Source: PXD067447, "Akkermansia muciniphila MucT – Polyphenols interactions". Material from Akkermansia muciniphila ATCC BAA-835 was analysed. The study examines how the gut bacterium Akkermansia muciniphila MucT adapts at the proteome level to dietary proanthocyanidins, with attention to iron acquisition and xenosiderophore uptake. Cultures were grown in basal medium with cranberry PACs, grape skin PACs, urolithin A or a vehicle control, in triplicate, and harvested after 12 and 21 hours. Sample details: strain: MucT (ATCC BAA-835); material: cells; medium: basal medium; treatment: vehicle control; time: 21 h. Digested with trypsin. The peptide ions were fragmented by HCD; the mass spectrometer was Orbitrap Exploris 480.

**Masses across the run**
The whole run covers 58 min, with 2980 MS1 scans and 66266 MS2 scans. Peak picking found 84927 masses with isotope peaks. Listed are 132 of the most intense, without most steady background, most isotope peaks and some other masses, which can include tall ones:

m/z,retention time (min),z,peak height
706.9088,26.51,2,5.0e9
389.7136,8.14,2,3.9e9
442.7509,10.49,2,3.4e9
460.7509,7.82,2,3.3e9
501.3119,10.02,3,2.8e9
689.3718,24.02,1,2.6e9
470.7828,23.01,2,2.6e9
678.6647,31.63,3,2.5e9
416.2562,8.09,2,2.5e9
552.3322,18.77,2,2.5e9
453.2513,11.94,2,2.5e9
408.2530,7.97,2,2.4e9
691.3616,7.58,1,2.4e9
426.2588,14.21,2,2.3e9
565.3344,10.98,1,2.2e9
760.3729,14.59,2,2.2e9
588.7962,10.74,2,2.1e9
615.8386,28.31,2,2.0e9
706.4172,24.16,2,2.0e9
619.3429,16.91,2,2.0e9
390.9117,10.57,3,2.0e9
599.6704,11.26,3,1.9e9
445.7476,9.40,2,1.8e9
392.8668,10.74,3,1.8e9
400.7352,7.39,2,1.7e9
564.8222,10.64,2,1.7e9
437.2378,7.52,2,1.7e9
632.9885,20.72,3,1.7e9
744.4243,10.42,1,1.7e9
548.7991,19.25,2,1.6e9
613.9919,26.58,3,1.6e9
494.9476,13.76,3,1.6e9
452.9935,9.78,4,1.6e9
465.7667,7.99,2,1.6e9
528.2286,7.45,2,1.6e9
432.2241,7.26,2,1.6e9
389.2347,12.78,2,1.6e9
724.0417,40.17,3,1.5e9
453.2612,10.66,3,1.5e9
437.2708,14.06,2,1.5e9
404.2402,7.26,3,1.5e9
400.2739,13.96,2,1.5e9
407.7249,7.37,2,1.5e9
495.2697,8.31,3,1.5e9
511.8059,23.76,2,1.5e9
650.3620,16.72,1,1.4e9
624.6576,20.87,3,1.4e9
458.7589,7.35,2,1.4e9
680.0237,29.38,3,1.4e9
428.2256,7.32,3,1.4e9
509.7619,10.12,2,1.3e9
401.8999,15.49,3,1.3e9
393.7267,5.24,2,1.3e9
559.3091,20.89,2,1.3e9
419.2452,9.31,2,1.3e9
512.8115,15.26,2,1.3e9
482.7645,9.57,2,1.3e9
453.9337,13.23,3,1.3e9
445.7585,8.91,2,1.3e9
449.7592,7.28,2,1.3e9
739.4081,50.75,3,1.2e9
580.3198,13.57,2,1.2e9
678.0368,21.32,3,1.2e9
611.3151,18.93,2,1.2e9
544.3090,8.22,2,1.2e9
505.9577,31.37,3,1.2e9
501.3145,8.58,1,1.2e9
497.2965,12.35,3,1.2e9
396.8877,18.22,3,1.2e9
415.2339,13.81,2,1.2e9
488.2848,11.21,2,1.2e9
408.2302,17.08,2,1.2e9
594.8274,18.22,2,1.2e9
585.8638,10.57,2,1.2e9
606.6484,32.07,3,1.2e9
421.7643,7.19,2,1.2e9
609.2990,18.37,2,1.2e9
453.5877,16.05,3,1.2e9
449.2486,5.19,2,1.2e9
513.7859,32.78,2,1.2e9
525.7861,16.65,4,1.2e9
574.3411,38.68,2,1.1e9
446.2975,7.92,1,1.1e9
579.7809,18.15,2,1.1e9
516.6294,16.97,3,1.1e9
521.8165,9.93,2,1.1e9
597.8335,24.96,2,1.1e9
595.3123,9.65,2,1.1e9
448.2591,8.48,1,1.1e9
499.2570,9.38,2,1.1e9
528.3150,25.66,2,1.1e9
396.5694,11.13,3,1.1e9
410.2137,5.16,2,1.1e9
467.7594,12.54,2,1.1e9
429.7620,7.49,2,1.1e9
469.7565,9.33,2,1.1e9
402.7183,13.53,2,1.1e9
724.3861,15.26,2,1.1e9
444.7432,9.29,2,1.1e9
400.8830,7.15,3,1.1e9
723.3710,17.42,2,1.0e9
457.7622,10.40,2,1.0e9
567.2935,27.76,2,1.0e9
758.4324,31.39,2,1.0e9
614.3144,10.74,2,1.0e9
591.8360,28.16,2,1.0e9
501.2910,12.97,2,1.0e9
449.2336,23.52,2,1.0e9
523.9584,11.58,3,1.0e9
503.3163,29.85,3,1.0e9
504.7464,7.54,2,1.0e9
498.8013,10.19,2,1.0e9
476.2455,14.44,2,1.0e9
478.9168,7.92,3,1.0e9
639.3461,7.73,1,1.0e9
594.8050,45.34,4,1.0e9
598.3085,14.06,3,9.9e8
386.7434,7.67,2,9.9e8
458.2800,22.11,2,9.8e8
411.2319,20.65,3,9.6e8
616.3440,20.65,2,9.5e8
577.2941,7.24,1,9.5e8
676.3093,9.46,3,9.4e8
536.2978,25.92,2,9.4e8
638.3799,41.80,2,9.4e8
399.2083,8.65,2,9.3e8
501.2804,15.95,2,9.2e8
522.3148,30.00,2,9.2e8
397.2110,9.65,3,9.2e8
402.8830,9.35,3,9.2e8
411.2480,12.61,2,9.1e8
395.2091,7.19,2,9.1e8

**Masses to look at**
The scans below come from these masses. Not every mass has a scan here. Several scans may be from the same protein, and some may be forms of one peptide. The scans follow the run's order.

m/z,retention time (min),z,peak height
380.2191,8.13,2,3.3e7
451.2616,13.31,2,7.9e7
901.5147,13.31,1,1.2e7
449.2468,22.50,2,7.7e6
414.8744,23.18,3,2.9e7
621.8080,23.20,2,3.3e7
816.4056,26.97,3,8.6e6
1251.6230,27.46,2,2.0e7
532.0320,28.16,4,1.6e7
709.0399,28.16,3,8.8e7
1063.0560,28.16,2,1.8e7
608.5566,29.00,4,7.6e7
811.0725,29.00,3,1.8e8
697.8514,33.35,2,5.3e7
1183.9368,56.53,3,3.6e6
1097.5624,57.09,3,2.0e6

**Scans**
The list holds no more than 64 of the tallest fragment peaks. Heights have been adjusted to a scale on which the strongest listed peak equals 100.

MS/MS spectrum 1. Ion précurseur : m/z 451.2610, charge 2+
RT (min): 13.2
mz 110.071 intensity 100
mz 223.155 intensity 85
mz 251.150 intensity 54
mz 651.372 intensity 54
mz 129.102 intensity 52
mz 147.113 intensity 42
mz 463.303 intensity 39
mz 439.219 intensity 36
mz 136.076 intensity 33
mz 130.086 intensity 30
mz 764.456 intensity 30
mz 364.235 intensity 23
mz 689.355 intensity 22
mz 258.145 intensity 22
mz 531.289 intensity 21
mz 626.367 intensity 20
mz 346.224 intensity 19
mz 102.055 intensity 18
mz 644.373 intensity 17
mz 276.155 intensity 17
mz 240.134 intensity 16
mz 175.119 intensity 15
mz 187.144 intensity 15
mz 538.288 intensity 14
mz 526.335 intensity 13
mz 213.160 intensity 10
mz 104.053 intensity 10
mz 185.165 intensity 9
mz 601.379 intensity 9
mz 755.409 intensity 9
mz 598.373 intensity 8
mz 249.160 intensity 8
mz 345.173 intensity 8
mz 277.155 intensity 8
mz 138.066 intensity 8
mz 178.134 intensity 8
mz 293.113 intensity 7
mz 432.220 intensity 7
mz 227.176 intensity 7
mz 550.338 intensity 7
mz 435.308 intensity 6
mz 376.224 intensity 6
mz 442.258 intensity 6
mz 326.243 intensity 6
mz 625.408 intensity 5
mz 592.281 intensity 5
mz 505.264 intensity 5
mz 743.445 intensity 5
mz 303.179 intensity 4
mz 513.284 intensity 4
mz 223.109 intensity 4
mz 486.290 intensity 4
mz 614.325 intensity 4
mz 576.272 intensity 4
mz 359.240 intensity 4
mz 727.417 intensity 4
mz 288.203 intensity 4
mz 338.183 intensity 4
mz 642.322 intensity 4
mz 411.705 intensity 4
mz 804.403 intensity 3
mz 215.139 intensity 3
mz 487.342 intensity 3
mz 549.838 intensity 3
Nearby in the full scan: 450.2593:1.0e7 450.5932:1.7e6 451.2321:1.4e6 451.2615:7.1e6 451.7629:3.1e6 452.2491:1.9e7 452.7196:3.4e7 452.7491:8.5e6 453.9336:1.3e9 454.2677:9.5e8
What each peak is: 147.113 = y1+, 276.155 = y2+, 439.219 = y3+, 538.288 = y4+, 651.372 = y5+, 764.456 = y6+, 251.150 = b2+, 364.235 = b3+, 463.303 = b4+, 626.367 = b5+, 755.409 = b6+, 129.102 = y1-H2O+, 130.086 = y1-NH3+, 258.145 = y2-H2O+, 346.224 = b3-H2O+, 223.155 = a2+, 435.308 = a4+, 598.373 = a5+, 727.417 = a6+, 442.258 = precursor-H2O++, 185.165 = internal LV-CO, 213.160 = internal LV, 227.176 = internal IL, 293.113 = internal YE, 326.243 = internal ILV, 376.224 = internal LVY, 505.264 = internal LVYE, 102.055 = imm E, 110.071 = imm H, 136.076 = imm Y
Plausible peptides:
  HILVYEK [99%]
Protein: Tetratricopeptide TPR_2 repeat protein (Amuc_0025, B2UL83)
Likely co-fragmented peptide: GTVIVEGAR (2+), giving 175.119 = y1+, 303.179 = y3+, 432.220 = y4+, 531.289 = y5+, 644.373 = y6+, 743.445 = y7+

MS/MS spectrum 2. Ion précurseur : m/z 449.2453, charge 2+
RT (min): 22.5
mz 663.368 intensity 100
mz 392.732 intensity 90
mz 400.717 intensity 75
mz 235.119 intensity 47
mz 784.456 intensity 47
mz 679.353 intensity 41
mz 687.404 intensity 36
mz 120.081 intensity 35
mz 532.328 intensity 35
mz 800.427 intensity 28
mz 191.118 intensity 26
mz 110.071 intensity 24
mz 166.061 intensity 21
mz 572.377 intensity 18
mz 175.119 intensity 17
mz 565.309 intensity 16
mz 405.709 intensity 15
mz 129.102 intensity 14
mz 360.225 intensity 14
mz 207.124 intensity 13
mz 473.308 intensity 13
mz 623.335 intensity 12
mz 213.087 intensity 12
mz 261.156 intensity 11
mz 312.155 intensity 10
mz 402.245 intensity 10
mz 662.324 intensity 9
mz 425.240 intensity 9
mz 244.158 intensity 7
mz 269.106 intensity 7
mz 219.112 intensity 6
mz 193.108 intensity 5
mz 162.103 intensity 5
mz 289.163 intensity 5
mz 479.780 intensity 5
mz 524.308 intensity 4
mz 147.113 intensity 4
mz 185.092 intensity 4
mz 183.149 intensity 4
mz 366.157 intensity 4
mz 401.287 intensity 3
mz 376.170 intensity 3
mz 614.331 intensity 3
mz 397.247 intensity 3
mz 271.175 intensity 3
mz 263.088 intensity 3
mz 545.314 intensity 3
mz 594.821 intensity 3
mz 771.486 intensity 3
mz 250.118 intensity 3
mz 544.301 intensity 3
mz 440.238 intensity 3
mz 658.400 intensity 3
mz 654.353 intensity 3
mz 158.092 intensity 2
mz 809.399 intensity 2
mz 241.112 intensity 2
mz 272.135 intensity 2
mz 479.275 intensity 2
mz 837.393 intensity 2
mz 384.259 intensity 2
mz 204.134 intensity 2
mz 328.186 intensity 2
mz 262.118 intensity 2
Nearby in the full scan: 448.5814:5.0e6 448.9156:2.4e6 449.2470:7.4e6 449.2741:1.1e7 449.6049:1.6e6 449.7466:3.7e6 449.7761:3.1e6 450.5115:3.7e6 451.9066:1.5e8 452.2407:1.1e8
What each peak is: 175.119 = y1+, 401.287 = y3+, 532.328 = y4+, 663.368 = y5+, 800.427 = y6+, 400.717 = y6++, 235.119 = b2+, 366.157 = b3+, 158.092 = y1-NH3+, 271.175 = y2-NH3+, 384.259 = y3-NH3+, 207.124 = a2+, 440.238 = precursor-H2O++, 376.170 = internal MML, 110.071 = imm H
Plausible peptides:
  PHMMLLR [98%]
Protein: Methylmalonyl-CoA carboxytransferase (Amuc_2034, B2UP73)

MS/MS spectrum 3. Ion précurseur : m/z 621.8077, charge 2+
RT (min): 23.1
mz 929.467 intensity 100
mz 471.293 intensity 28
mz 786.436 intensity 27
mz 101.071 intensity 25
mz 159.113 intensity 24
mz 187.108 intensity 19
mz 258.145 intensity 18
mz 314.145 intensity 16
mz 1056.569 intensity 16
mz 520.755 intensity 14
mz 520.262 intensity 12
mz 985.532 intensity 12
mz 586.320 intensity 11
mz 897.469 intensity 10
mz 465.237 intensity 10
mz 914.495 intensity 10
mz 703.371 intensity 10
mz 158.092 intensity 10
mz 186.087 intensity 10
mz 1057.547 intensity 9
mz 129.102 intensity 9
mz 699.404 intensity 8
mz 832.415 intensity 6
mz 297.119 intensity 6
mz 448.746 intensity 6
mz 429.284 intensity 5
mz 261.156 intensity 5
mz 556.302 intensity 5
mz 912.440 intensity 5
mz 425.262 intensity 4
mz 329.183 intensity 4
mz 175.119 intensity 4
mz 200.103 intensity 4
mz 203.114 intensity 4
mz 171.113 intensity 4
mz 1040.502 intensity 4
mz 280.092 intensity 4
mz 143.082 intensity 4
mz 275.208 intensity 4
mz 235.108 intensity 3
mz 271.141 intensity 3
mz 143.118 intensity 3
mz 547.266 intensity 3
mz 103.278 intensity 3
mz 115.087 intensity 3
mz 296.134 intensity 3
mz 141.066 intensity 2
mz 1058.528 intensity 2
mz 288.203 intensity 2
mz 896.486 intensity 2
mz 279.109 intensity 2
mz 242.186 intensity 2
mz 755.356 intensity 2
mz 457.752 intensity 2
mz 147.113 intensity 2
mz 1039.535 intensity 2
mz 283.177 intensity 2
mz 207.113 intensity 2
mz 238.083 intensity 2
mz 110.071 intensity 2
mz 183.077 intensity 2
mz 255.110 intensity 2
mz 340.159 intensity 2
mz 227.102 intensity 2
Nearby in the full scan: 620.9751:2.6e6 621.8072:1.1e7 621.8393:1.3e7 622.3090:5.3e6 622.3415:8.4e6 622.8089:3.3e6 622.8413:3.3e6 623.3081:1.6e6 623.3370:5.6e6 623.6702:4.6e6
What each peak is: 175.119 = y1+, 288.203 = y2+, 425.262 = y3+, 556.302 = y4+, 703.371 = y5+, 832.415 = y6+, 929.467 = y7+, 465.237 = y7++, 186.087 = b2+, 314.145 = b3+, 912.440 = y7-NH3+, 1040.502 = y8-NH3+, 520.262 = y8-H2O++, 520.755 = y8-NH3++, 296.134 = b3-H2O+, 297.119 = b3-NH3+, 158.092 = a2+, 200.103 = internal AQ, 227.102 = internal PE, 755.356 = internal PEFMHL, 101.071 = imm Q, 110.071 = imm H
Plausible peptides:
  NAQPEFMHLR [99%]
Protein: Tetratricopeptide TPR_2 repeat protein (Amuc_0025, B2UL83)
Likely co-fragmented peptide: SVAAQSIDPLGGK (2+), giving 147.113 = y1+, 187.108 = b2+, 258.145 = b3+, 261.156 = y3+, 329.183 = b4+, 471.293 = y5+, 586.320 = y6+, 699.404 = y7+, 786.436 = y8+, 914.495 = y9+, 985.532 = y10+, 1056.569 = y11+

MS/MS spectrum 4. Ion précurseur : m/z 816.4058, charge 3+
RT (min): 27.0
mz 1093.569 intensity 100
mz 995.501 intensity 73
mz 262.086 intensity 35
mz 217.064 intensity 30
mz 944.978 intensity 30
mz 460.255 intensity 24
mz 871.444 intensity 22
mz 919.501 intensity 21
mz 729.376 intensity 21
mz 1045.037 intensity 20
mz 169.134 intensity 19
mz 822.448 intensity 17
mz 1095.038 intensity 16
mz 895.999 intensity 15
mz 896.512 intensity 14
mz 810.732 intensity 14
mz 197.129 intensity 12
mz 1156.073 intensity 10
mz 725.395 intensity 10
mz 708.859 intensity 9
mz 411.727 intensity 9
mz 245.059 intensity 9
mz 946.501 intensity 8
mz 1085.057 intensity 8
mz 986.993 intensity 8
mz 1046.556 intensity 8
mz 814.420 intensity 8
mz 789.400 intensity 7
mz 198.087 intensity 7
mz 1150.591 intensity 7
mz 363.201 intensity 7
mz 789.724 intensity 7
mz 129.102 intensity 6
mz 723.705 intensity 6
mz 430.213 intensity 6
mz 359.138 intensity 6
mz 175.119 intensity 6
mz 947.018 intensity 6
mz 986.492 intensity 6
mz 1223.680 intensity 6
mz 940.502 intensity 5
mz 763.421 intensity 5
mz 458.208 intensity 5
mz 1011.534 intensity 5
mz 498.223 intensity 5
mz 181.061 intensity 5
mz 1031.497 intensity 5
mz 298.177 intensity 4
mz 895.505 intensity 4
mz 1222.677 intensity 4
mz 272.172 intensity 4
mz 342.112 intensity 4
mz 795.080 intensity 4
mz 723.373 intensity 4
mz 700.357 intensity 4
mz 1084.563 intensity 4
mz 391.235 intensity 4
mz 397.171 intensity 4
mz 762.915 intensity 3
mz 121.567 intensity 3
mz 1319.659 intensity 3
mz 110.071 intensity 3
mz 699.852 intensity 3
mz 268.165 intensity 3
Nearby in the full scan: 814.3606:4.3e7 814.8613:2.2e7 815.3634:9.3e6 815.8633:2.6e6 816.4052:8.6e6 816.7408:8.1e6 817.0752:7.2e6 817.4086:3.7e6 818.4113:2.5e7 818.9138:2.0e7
What each peak is: 175.119 = y1+, 940.502 = y9+, 762.915 = y14++, 814.420 = y15++, 871.444 = y16++, 944.978 = y17++, 995.501 = y18++, 1045.037 = y19++, 1093.569 = y20++, 729.376 = y20+++, 1150.591 = y21++, 262.086 = b2+, 359.138 = b3+, 458.208 = b4+, 986.492 = y18-H2O++, 986.993 = y18-NH3++, 1084.563 = y20-H2O++, 1085.057 = y20-NH3++, 198.087 = b2-CH4SO+, 245.059 = b2-NH3+, 342.112 = b3-NH3+, 430.213 = a4+, 810.732 = precursor-NH3+++, 169.134 = internal PV-CO, 197.129 = internal PV, 298.177 = internal PVT, 110.071 = imm H, 763.421 = y14++ M+1
Plausible peptides:
  M[Oxidation]NPVTFNCTVLRDGHQSLAATR [90%]
Protein: Methylmalonyl-CoA carboxytransferase (Amuc_2034, B2UP73)

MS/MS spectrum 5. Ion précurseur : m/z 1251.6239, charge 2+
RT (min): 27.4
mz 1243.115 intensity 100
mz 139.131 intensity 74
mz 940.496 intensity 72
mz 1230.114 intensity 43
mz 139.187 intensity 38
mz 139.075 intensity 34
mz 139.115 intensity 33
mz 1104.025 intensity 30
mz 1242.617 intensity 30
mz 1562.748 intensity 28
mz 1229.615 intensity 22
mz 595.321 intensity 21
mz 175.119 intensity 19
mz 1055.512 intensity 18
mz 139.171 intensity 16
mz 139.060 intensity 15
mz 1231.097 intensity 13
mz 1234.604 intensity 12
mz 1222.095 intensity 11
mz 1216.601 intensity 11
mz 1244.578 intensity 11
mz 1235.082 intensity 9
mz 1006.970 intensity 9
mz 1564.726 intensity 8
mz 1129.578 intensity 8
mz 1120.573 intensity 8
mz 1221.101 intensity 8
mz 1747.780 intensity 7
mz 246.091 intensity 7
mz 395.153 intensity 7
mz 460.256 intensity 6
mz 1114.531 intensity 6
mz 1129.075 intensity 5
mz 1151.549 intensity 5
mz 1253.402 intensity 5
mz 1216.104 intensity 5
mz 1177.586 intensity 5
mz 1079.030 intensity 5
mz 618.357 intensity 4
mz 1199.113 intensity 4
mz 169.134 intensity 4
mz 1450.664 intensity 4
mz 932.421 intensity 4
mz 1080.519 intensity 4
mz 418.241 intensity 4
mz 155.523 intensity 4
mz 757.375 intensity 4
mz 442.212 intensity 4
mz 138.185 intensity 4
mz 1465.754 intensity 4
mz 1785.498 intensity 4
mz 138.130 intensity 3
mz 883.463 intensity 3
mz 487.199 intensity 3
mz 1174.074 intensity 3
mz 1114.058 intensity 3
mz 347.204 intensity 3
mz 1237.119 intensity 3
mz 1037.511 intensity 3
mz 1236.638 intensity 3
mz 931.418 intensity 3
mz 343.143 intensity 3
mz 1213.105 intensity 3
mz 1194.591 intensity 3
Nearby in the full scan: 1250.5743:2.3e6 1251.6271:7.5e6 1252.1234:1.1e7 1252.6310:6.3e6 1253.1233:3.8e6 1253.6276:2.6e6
What each peak is: 175.119 = y1+, 347.204 = y3+, 418.241 = y4+, 618.357 = y6+, 940.496 = y9+, 1129.075 = y20++, 246.091 = b2+, 343.143 = b3+, 442.212 = b4+, 1562.748 = b13+, 1037.511 = y10-H2O+, 1194.591 = y11-NH3+, 1120.573 = y20-NH3++, 1177.586 = y21-NH3++, 1242.617 = precursor-H2O++, 1243.115 = precursor-NH3++, 1129.578 = y20++ M+1
Plausible peptides:
  MNPVTFNC[Propionamide]TVLRDGHQSLAATR [65%]
Protein: Methylmalonyl-CoA carboxytransferase (Amuc_2034, B2UP73), if the peptide is right

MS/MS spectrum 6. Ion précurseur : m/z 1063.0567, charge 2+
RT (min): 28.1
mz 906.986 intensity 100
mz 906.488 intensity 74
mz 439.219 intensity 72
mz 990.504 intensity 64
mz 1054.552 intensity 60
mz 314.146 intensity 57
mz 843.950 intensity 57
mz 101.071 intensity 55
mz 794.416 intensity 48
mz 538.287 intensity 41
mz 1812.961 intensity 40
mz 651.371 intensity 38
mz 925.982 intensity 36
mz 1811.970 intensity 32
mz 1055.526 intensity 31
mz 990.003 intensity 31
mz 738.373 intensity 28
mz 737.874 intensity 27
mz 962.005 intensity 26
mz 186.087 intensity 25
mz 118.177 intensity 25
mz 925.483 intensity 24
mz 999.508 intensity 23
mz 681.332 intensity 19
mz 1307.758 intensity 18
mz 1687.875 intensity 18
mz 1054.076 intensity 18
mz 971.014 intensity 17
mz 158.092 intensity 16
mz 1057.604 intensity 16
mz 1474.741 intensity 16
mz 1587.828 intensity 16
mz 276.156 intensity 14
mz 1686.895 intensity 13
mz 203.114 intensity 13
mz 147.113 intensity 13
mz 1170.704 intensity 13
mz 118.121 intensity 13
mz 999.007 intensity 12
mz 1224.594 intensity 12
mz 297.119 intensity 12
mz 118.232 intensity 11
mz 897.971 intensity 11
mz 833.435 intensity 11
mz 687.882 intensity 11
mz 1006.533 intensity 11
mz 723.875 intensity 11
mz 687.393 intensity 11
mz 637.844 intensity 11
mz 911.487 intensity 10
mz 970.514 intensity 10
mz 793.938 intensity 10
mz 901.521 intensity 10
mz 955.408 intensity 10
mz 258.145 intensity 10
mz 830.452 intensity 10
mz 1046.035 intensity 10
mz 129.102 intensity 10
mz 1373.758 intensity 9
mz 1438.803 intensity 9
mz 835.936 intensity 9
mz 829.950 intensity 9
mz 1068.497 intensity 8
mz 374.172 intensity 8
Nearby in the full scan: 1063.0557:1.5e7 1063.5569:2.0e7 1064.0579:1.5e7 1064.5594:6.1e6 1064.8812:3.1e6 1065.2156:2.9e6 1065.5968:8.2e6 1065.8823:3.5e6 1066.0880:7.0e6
Relative to scan 3, this peptide measures about 882.50 Da heavier. The peaks in common include scan 3's b2+ and b3+. Shifted by that mass: scan 3's y1+ to 1057.604 (y8+ here), y2+ to 1170.704 (y9+ here), y3+ to 1307.758 (y10+ here), y4+ to 1438.803 (y11+ here), y7+ to 1811.970 (y14+ here).
What each peak is: 147.113 = y1+, 276.156 = y2+, 439.219 = y3+, 538.287 = y4+, 651.371 = y5+, 901.521 = y7+, 1057.604 = y8+, 1170.704 = y9+, 1307.758 = y10+, 1438.803 = y11+, 1811.970 = y14+, 906.488 = y14++, 970.514 = y15++, 186.087 = b2+, 314.146 = b3+, 955.408 = b8+, 1068.497 = b9+, 1224.594 = b10+, 681.332 = b11++, 1474.741 = b12+, 737.874 = b12++, 1587.828 = b13+, 794.416 = b13++, 1686.895 = b14+, 843.950 = b14++, 925.483 = b15++, 990.003 = b16++, 129.102 = y1-H2O+, 258.145 = y2-H2O+, 897.971 = y14-NH3++, 962.005 = y15-NH3++, 297.119 = b3-NH3+, 158.092 = a2+, 1054.552 = precursor-NH3++, 374.172 = internal PEF, 101.071 = imm Q, 738.373 = b12++ M+1, 906.986 = y14++ M+1, 925.982 = b15++ M+1, 971.014 = y15++ M+1, 990.504 = b16++ M+1, 1812.961 = y14+ M+1
Plausible peptides:
  NAQPEFMHLRHILVYEK [99%]
Protein: Tetratricopeptide TPR_2 repeat protein (Amuc_0025, B2UL83)

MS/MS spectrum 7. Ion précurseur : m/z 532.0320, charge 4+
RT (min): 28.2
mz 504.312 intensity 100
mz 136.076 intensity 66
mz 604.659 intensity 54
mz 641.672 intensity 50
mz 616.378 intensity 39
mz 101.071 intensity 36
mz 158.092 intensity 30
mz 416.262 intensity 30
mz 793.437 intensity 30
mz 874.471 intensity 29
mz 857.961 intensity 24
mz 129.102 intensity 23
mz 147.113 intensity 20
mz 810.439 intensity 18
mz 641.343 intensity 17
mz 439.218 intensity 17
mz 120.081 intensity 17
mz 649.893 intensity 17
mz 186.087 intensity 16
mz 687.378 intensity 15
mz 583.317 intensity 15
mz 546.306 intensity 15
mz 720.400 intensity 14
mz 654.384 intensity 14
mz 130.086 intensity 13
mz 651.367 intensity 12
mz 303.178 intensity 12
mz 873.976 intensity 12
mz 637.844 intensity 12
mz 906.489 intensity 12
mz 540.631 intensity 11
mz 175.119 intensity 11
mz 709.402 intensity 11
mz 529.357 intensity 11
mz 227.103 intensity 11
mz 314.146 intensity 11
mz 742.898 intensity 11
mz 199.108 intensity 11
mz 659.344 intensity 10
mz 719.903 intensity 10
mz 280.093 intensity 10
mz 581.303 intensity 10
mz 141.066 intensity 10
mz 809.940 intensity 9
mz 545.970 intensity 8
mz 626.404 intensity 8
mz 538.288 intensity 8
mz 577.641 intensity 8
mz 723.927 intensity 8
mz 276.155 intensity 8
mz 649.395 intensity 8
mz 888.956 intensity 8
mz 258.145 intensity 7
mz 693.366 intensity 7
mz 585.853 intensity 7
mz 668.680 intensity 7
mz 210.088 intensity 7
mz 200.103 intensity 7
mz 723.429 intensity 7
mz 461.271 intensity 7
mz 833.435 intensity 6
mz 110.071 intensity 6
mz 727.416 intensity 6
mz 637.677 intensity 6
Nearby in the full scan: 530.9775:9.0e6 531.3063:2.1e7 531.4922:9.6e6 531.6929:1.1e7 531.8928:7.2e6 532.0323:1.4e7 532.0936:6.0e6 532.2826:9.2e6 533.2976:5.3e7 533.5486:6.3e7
Same neutral mass as scan 6, in a different charge state and at about the same time. Shared peaks include that scan's b2+, b3+, y1+, y2+, y3+, y4+, y5+ and y14++.
What each peak is: 147.113 = y1+, 276.155 = y2+, 439.218 = y3+, 538.288 = y4+, 651.367 = y5+, 585.853 = y9++, 654.384 = y10++, 719.903 = y11++, 793.437 = y12++, 857.961 = y13++, 906.489 = y14++, 604.659 = y14+++, 186.087 = b2+, 314.146 = b3+, 129.102 = y1-H2O+, 130.086 = y1-NH3+, 258.145 = y2-H2O+, 158.092 = a2+, 101.071 = imm Q, 110.071 = imm H, 120.081 = imm F, 136.076 = imm Y, 720.400 = y11++ M+1
Plausible peptides:
  NAQPEFMHLRHILVYEK [99%]
Protein: Tetratricopeptide TPR_2 repeat protein (Amuc_0025, B2UL83)

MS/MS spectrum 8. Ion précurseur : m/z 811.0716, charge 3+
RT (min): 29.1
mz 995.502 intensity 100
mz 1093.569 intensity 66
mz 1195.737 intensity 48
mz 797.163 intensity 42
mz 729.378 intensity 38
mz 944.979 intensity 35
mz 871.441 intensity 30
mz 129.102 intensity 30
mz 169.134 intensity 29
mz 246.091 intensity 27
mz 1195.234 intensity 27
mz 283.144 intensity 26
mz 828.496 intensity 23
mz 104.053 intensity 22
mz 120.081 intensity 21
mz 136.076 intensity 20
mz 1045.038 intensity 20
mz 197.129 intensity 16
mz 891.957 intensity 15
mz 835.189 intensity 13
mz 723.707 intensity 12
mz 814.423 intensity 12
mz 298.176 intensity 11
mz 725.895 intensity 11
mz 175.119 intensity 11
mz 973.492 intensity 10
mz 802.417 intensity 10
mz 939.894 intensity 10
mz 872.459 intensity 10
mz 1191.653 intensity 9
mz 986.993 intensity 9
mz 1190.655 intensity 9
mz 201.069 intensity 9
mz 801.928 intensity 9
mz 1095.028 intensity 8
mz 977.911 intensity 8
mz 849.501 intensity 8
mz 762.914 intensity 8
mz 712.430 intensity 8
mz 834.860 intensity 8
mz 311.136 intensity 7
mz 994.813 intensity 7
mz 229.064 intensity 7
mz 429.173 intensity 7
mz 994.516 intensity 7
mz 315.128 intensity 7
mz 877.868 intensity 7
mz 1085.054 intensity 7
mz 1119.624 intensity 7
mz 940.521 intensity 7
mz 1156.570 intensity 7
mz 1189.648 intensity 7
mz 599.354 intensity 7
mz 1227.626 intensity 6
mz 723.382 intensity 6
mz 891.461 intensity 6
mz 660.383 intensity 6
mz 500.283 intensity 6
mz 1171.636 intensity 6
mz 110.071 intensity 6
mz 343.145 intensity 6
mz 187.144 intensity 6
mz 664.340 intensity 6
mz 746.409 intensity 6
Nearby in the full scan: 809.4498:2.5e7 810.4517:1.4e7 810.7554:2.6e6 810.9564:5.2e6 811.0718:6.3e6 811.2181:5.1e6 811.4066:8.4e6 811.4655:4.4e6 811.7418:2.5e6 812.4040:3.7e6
Compared with scan 4, the neutral mass is about 16.00 Da lighter. Recurring here: that scan's y14++, y15++, y16++, y17++, y18++, y19++, y20++ and y20+++. Moved by the same mass: that scan's b2+ to 246.091, b3+ to 343.145.
What each peak is: 175.119 = y1+, 746.409 = y7+, 762.914 = y14++, 814.423 = y15++, 871.441 = y16++, 944.979 = y17++, 995.502 = y18++, 1045.038 = y19++, 1093.569 = y20++, 729.378 = y20+++, 246.091 = b2+, 343.145 = b3+, 986.993 = y18-NH3++, 1085.054 = y20-NH3++, 229.064 = b2-NH3+, 169.134 = internal PV-CO, 197.129 = internal PV, 298.176 = internal PVT, 104.053 = imm M, 110.071 = imm H, 120.081 = imm F
Plausible peptides:
  MNPVTFNCTVLRDGHQSLAATR [90%]
Protein: Methylmalonyl-CoA carboxytransferase (Amuc_2034, B2UP73)

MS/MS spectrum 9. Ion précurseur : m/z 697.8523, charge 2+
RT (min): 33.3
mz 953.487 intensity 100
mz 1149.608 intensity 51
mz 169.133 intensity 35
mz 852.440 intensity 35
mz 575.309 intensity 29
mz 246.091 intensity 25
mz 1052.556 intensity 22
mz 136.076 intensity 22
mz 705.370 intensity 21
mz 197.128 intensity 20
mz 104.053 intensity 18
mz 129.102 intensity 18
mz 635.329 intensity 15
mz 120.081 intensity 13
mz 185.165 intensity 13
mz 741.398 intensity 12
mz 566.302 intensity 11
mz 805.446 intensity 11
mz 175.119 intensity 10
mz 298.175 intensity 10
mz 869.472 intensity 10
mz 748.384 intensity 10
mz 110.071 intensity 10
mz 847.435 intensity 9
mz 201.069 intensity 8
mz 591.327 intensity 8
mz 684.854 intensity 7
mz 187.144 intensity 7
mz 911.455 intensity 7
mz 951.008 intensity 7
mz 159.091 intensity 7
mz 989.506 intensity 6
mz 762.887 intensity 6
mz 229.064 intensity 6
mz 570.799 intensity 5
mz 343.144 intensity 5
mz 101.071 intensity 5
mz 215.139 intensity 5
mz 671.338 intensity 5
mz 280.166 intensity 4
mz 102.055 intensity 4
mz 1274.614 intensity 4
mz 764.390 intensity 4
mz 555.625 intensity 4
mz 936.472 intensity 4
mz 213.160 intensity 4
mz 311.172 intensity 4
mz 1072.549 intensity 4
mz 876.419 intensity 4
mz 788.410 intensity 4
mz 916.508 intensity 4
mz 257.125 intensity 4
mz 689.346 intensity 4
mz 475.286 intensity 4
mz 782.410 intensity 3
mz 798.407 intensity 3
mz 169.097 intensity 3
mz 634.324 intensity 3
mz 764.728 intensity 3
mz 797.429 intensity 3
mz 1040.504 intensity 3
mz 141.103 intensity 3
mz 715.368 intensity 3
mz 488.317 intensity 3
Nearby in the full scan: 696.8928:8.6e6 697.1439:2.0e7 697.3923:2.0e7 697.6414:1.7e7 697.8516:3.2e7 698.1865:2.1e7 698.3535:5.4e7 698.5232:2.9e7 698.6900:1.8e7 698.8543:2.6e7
Relative to scan 8, the neutral mass is about 1036.50 Da lighter. The peaks in common include that scan's b2+, b3+ and y1+. Moved by the same mass, divided by the ion's charge: scan 8's y20++ to 575.309 (y10++ here).
What each peak is: 175.119 = y1+, 488.317 = y4+, 591.327 = y5+, 705.370 = y6+, 852.440 = y7+, 953.487 = y8+, 1052.556 = y9+, 1149.608 = y10+, 575.309 = y10++, 246.091 = b2+, 343.144 = b3+, 566.302 = y10-H2O++, 229.064 = b2-NH3+, 169.133 = internal PV-CO, 185.165 = internal VL-CO, 197.128 = internal PV, 213.160 = internal VL, 280.166 = internal PVT-H2O, 298.175 = internal PVT, 311.172 = internal NPV, 104.053 = imm M, 120.081 = imm F
Plausible peptides:
  MNPVTFNCTVLR [99%]
Protein: Methylmalonyl-CoA carboxytransferase (Amuc_2034, B2UP73)

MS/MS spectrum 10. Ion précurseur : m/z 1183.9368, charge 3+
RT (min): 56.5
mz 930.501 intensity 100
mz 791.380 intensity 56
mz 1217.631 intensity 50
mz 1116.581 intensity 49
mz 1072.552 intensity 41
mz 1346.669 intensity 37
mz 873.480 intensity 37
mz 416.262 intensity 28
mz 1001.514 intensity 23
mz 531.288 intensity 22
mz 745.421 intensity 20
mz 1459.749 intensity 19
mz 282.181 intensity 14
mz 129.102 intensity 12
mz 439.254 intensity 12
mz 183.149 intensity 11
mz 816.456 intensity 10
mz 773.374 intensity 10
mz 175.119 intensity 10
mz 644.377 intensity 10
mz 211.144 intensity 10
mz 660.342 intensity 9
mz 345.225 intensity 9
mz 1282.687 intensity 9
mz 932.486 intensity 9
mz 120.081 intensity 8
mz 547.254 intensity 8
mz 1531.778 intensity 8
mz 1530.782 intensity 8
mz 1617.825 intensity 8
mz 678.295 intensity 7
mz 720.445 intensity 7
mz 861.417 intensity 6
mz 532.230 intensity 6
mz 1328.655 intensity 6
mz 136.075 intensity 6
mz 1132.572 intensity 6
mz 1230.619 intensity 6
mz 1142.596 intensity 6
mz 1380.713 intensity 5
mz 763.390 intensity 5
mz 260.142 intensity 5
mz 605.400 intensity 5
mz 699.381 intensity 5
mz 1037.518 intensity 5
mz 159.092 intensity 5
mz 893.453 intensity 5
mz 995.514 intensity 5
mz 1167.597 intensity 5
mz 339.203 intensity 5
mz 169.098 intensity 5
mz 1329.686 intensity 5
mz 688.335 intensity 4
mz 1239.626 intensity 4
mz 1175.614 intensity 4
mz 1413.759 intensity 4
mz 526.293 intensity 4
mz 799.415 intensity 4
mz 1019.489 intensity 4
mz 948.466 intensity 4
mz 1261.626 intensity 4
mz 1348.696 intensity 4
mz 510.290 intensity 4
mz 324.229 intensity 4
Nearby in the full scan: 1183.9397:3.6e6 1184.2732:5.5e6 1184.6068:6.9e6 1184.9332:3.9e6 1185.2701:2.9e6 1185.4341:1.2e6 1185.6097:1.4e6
What each peak is: 175.119 = y1+, 345.225 = y3+, 416.262 = y4+, 531.288 = y5+, 644.377 = y6+, 745.421 = y7+, 816.456 = y8+, 873.480 = y9+, 930.501 = y10+, 1116.581 = y11+, 1217.631 = y12+, 1346.669 = y13+, 1459.749 = y14+, 1530.782 = y15+, 1617.825 = y16+, 1239.626 = y24++, 260.142 = b2+, 547.254 = b5+, 678.295 = b6+, 791.380 = b7+, 1001.514 = b9+, 1072.552 = b10+, 1282.687 = b12+, 799.415 = b15++, 893.453 = b17++, 1328.655 = y13-H2O+, 1230.619 = y24-H2O++, 773.374 = b7-H2O+, 1037.518 = b20-NH3++, 763.390 = a7+, 169.098 = internal AP, 183.149 = internal LP-CO, 211.144 = internal LP, 282.181 = internal PIA, 324.229 = internal LPI, 439.254 = internal PILD, 605.400 = internal PIAPIL, 120.081 = imm F, 159.092 = imm W, 1531.778 = y15+ M+1
Plausible peptides:
  MKTADMLPIAPILDSMGFSALETWGGATIDAGLR [99%]
Protein: Methylmalonyl-CoA carboxytransferase (Amuc_2034, B2UP73)

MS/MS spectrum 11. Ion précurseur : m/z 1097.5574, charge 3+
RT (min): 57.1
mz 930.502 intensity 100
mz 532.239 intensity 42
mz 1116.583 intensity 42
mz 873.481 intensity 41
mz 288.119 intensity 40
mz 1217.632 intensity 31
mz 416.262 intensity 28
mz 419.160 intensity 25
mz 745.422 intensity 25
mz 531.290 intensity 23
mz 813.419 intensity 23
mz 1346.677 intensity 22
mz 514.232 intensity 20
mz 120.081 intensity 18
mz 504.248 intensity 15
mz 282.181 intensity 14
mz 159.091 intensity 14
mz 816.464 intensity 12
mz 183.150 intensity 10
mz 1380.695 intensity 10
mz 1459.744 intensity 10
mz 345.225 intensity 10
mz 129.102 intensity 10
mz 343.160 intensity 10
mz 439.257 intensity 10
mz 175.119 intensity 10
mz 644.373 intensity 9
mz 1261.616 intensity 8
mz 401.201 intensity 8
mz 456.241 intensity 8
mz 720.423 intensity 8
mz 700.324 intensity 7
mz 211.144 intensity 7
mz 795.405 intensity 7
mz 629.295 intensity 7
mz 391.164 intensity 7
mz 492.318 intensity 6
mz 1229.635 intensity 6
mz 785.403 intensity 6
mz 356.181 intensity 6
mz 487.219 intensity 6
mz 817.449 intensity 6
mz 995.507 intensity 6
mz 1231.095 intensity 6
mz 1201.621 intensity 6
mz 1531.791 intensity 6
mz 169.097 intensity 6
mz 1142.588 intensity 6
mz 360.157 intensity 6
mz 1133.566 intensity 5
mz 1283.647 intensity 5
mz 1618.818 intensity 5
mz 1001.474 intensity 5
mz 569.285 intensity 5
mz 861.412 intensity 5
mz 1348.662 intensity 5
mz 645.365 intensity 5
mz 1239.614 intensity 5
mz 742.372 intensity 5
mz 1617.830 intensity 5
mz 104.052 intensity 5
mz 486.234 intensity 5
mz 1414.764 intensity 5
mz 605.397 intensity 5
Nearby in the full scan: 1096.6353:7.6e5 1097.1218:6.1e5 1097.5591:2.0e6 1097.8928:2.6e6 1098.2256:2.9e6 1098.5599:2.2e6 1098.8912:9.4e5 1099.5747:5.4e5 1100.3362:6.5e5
Relative to scan 10, the neutral mass is about 259.14 Da lighter. The peaks in common include that scan's y9+, y10+, y11+, y12+, y13+, y14+, y16+ and y24++. Moved by the same mass: scan 10's b5+ to 288.119 (b3+ here), b6+ to 419.160 (b4+ here), b7+ to 532.239 (b5+ here), b9+ to 742.372 (b7+ here), b10+ to 813.419 (b8+ here).
What each peak is: 175.119 = y1+, 345.225 = y3+, 416.262 = y4+, 531.290 = y5+, 644.373 = y6+, 745.422 = y7+, 816.464 = y8+, 873.481 = y9+, 930.502 = y10+, 1116.583 = y11+, 1217.632 = y12+, 1346.677 = y13+, 1459.744 = y14+, 1617.830 = y16+, 1239.614 = y24++, 288.119 = b3+, 419.160 = b4+, 532.239 = b5+, 629.295 = b6+, 742.372 = b7+, 813.419 = b8+, 1231.095 = y24-NH3++, 514.232 = b5-H2O+, 795.405 = b8-H2O+, 391.164 = a4+, 504.248 = a5+, 169.097 = internal AP, 183.150 = internal LP-CO, 211.144 = internal LP, 282.181 = internal PIA, 360.157 = internal DML, 401.201 = internal SALE, 439.257 = internal PILD, 492.318 = internal PIAPI, 104.052 = imm M, 120.081 = imm F, 159.091 = imm W
Plausible peptides:
  TADMLPIAPILDSMGFSALETWGGATIDAGLR [99%]
Protein: Methylmalonyl-CoA carboxytransferase (Amuc_2034, B2UP73)

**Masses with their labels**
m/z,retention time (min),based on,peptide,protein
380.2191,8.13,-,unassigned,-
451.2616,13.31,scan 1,HILVYEK,Tetratricopeptide TPR_2 repeat protein (B2UL83)
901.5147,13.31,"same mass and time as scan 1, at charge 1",HILVYEK,Tetratricopeptide TPR_2 repeat protein (B2UL83)
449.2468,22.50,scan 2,PHMMLLR,Methylmalonyl-CoA carboxytransferase (B2UP73)
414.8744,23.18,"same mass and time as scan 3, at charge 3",NAQPEFMHLR,Tetratricopeptide TPR_2 repeat protein (B2UL83)
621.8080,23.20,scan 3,NAQPEFMHLR,Tetratricopeptide TPR_2 repeat protein (B2UL83)
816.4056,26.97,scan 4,M[Oxidation]NPVTFNCTVLRDGHQSLAATR,Methylmalonyl-CoA carboxytransferase (B2UP73)
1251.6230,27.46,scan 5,MNPVTFNC[Propionamide]TVLRDGHQSLAATR (uncertain),"Methylmalonyl-CoA carboxytransferase (B2UP73), if the peptide is right"
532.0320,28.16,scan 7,NAQPEFMHLRHILVYEK,Tetratricopeptide TPR_2 repeat protein (B2UL83)
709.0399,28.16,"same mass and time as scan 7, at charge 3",NAQPEFMHLRHILVYEK,Tetratricopeptide TPR_2 repeat protein (B2UL83)
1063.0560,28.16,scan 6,NAQPEFMHLRHILVYEK,Tetratricopeptide TPR_2 repeat protein (B2UL83)
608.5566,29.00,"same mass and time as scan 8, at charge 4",MNPVTFNCTVLRDGHQSLAATR,Methylmalonyl-CoA carboxytransferase (B2UP73)
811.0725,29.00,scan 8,MNPVTFNCTVLRDGHQSLAATR,Methylmalonyl-CoA carboxytransferase (B2UP73)
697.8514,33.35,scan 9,MNPVTFNCTVLR,Methylmalonyl-CoA carboxytransferase (B2UP73)
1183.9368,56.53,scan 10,MKTADMLPIAPILDSMGFSALETWGGATIDAGLR,Methylmalonyl-CoA carboxytransferase (B2UP73)
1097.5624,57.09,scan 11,TADMLPIAPILDSMGFSALETWGGATIDAGLR,Methylmalonyl-CoA carboxytransferase (B2UP73)

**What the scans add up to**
- Scans 1, 3, 6 and 7: 3 peptides of Tetratricopeptide TPR_2 repeat protein (Amuc_0025, B2UL83). These scans cover residues 761-777 of its 777 residues.
- Scans 2, 4, 8, 9, 10 and 11: 5 peptides of Methylmalonyl-CoA carboxytransferase (Amuc_2034, B2UP73). These scans cover residues 1-56 and 77-83 of its 507 residues. Scan 5 may belong here too.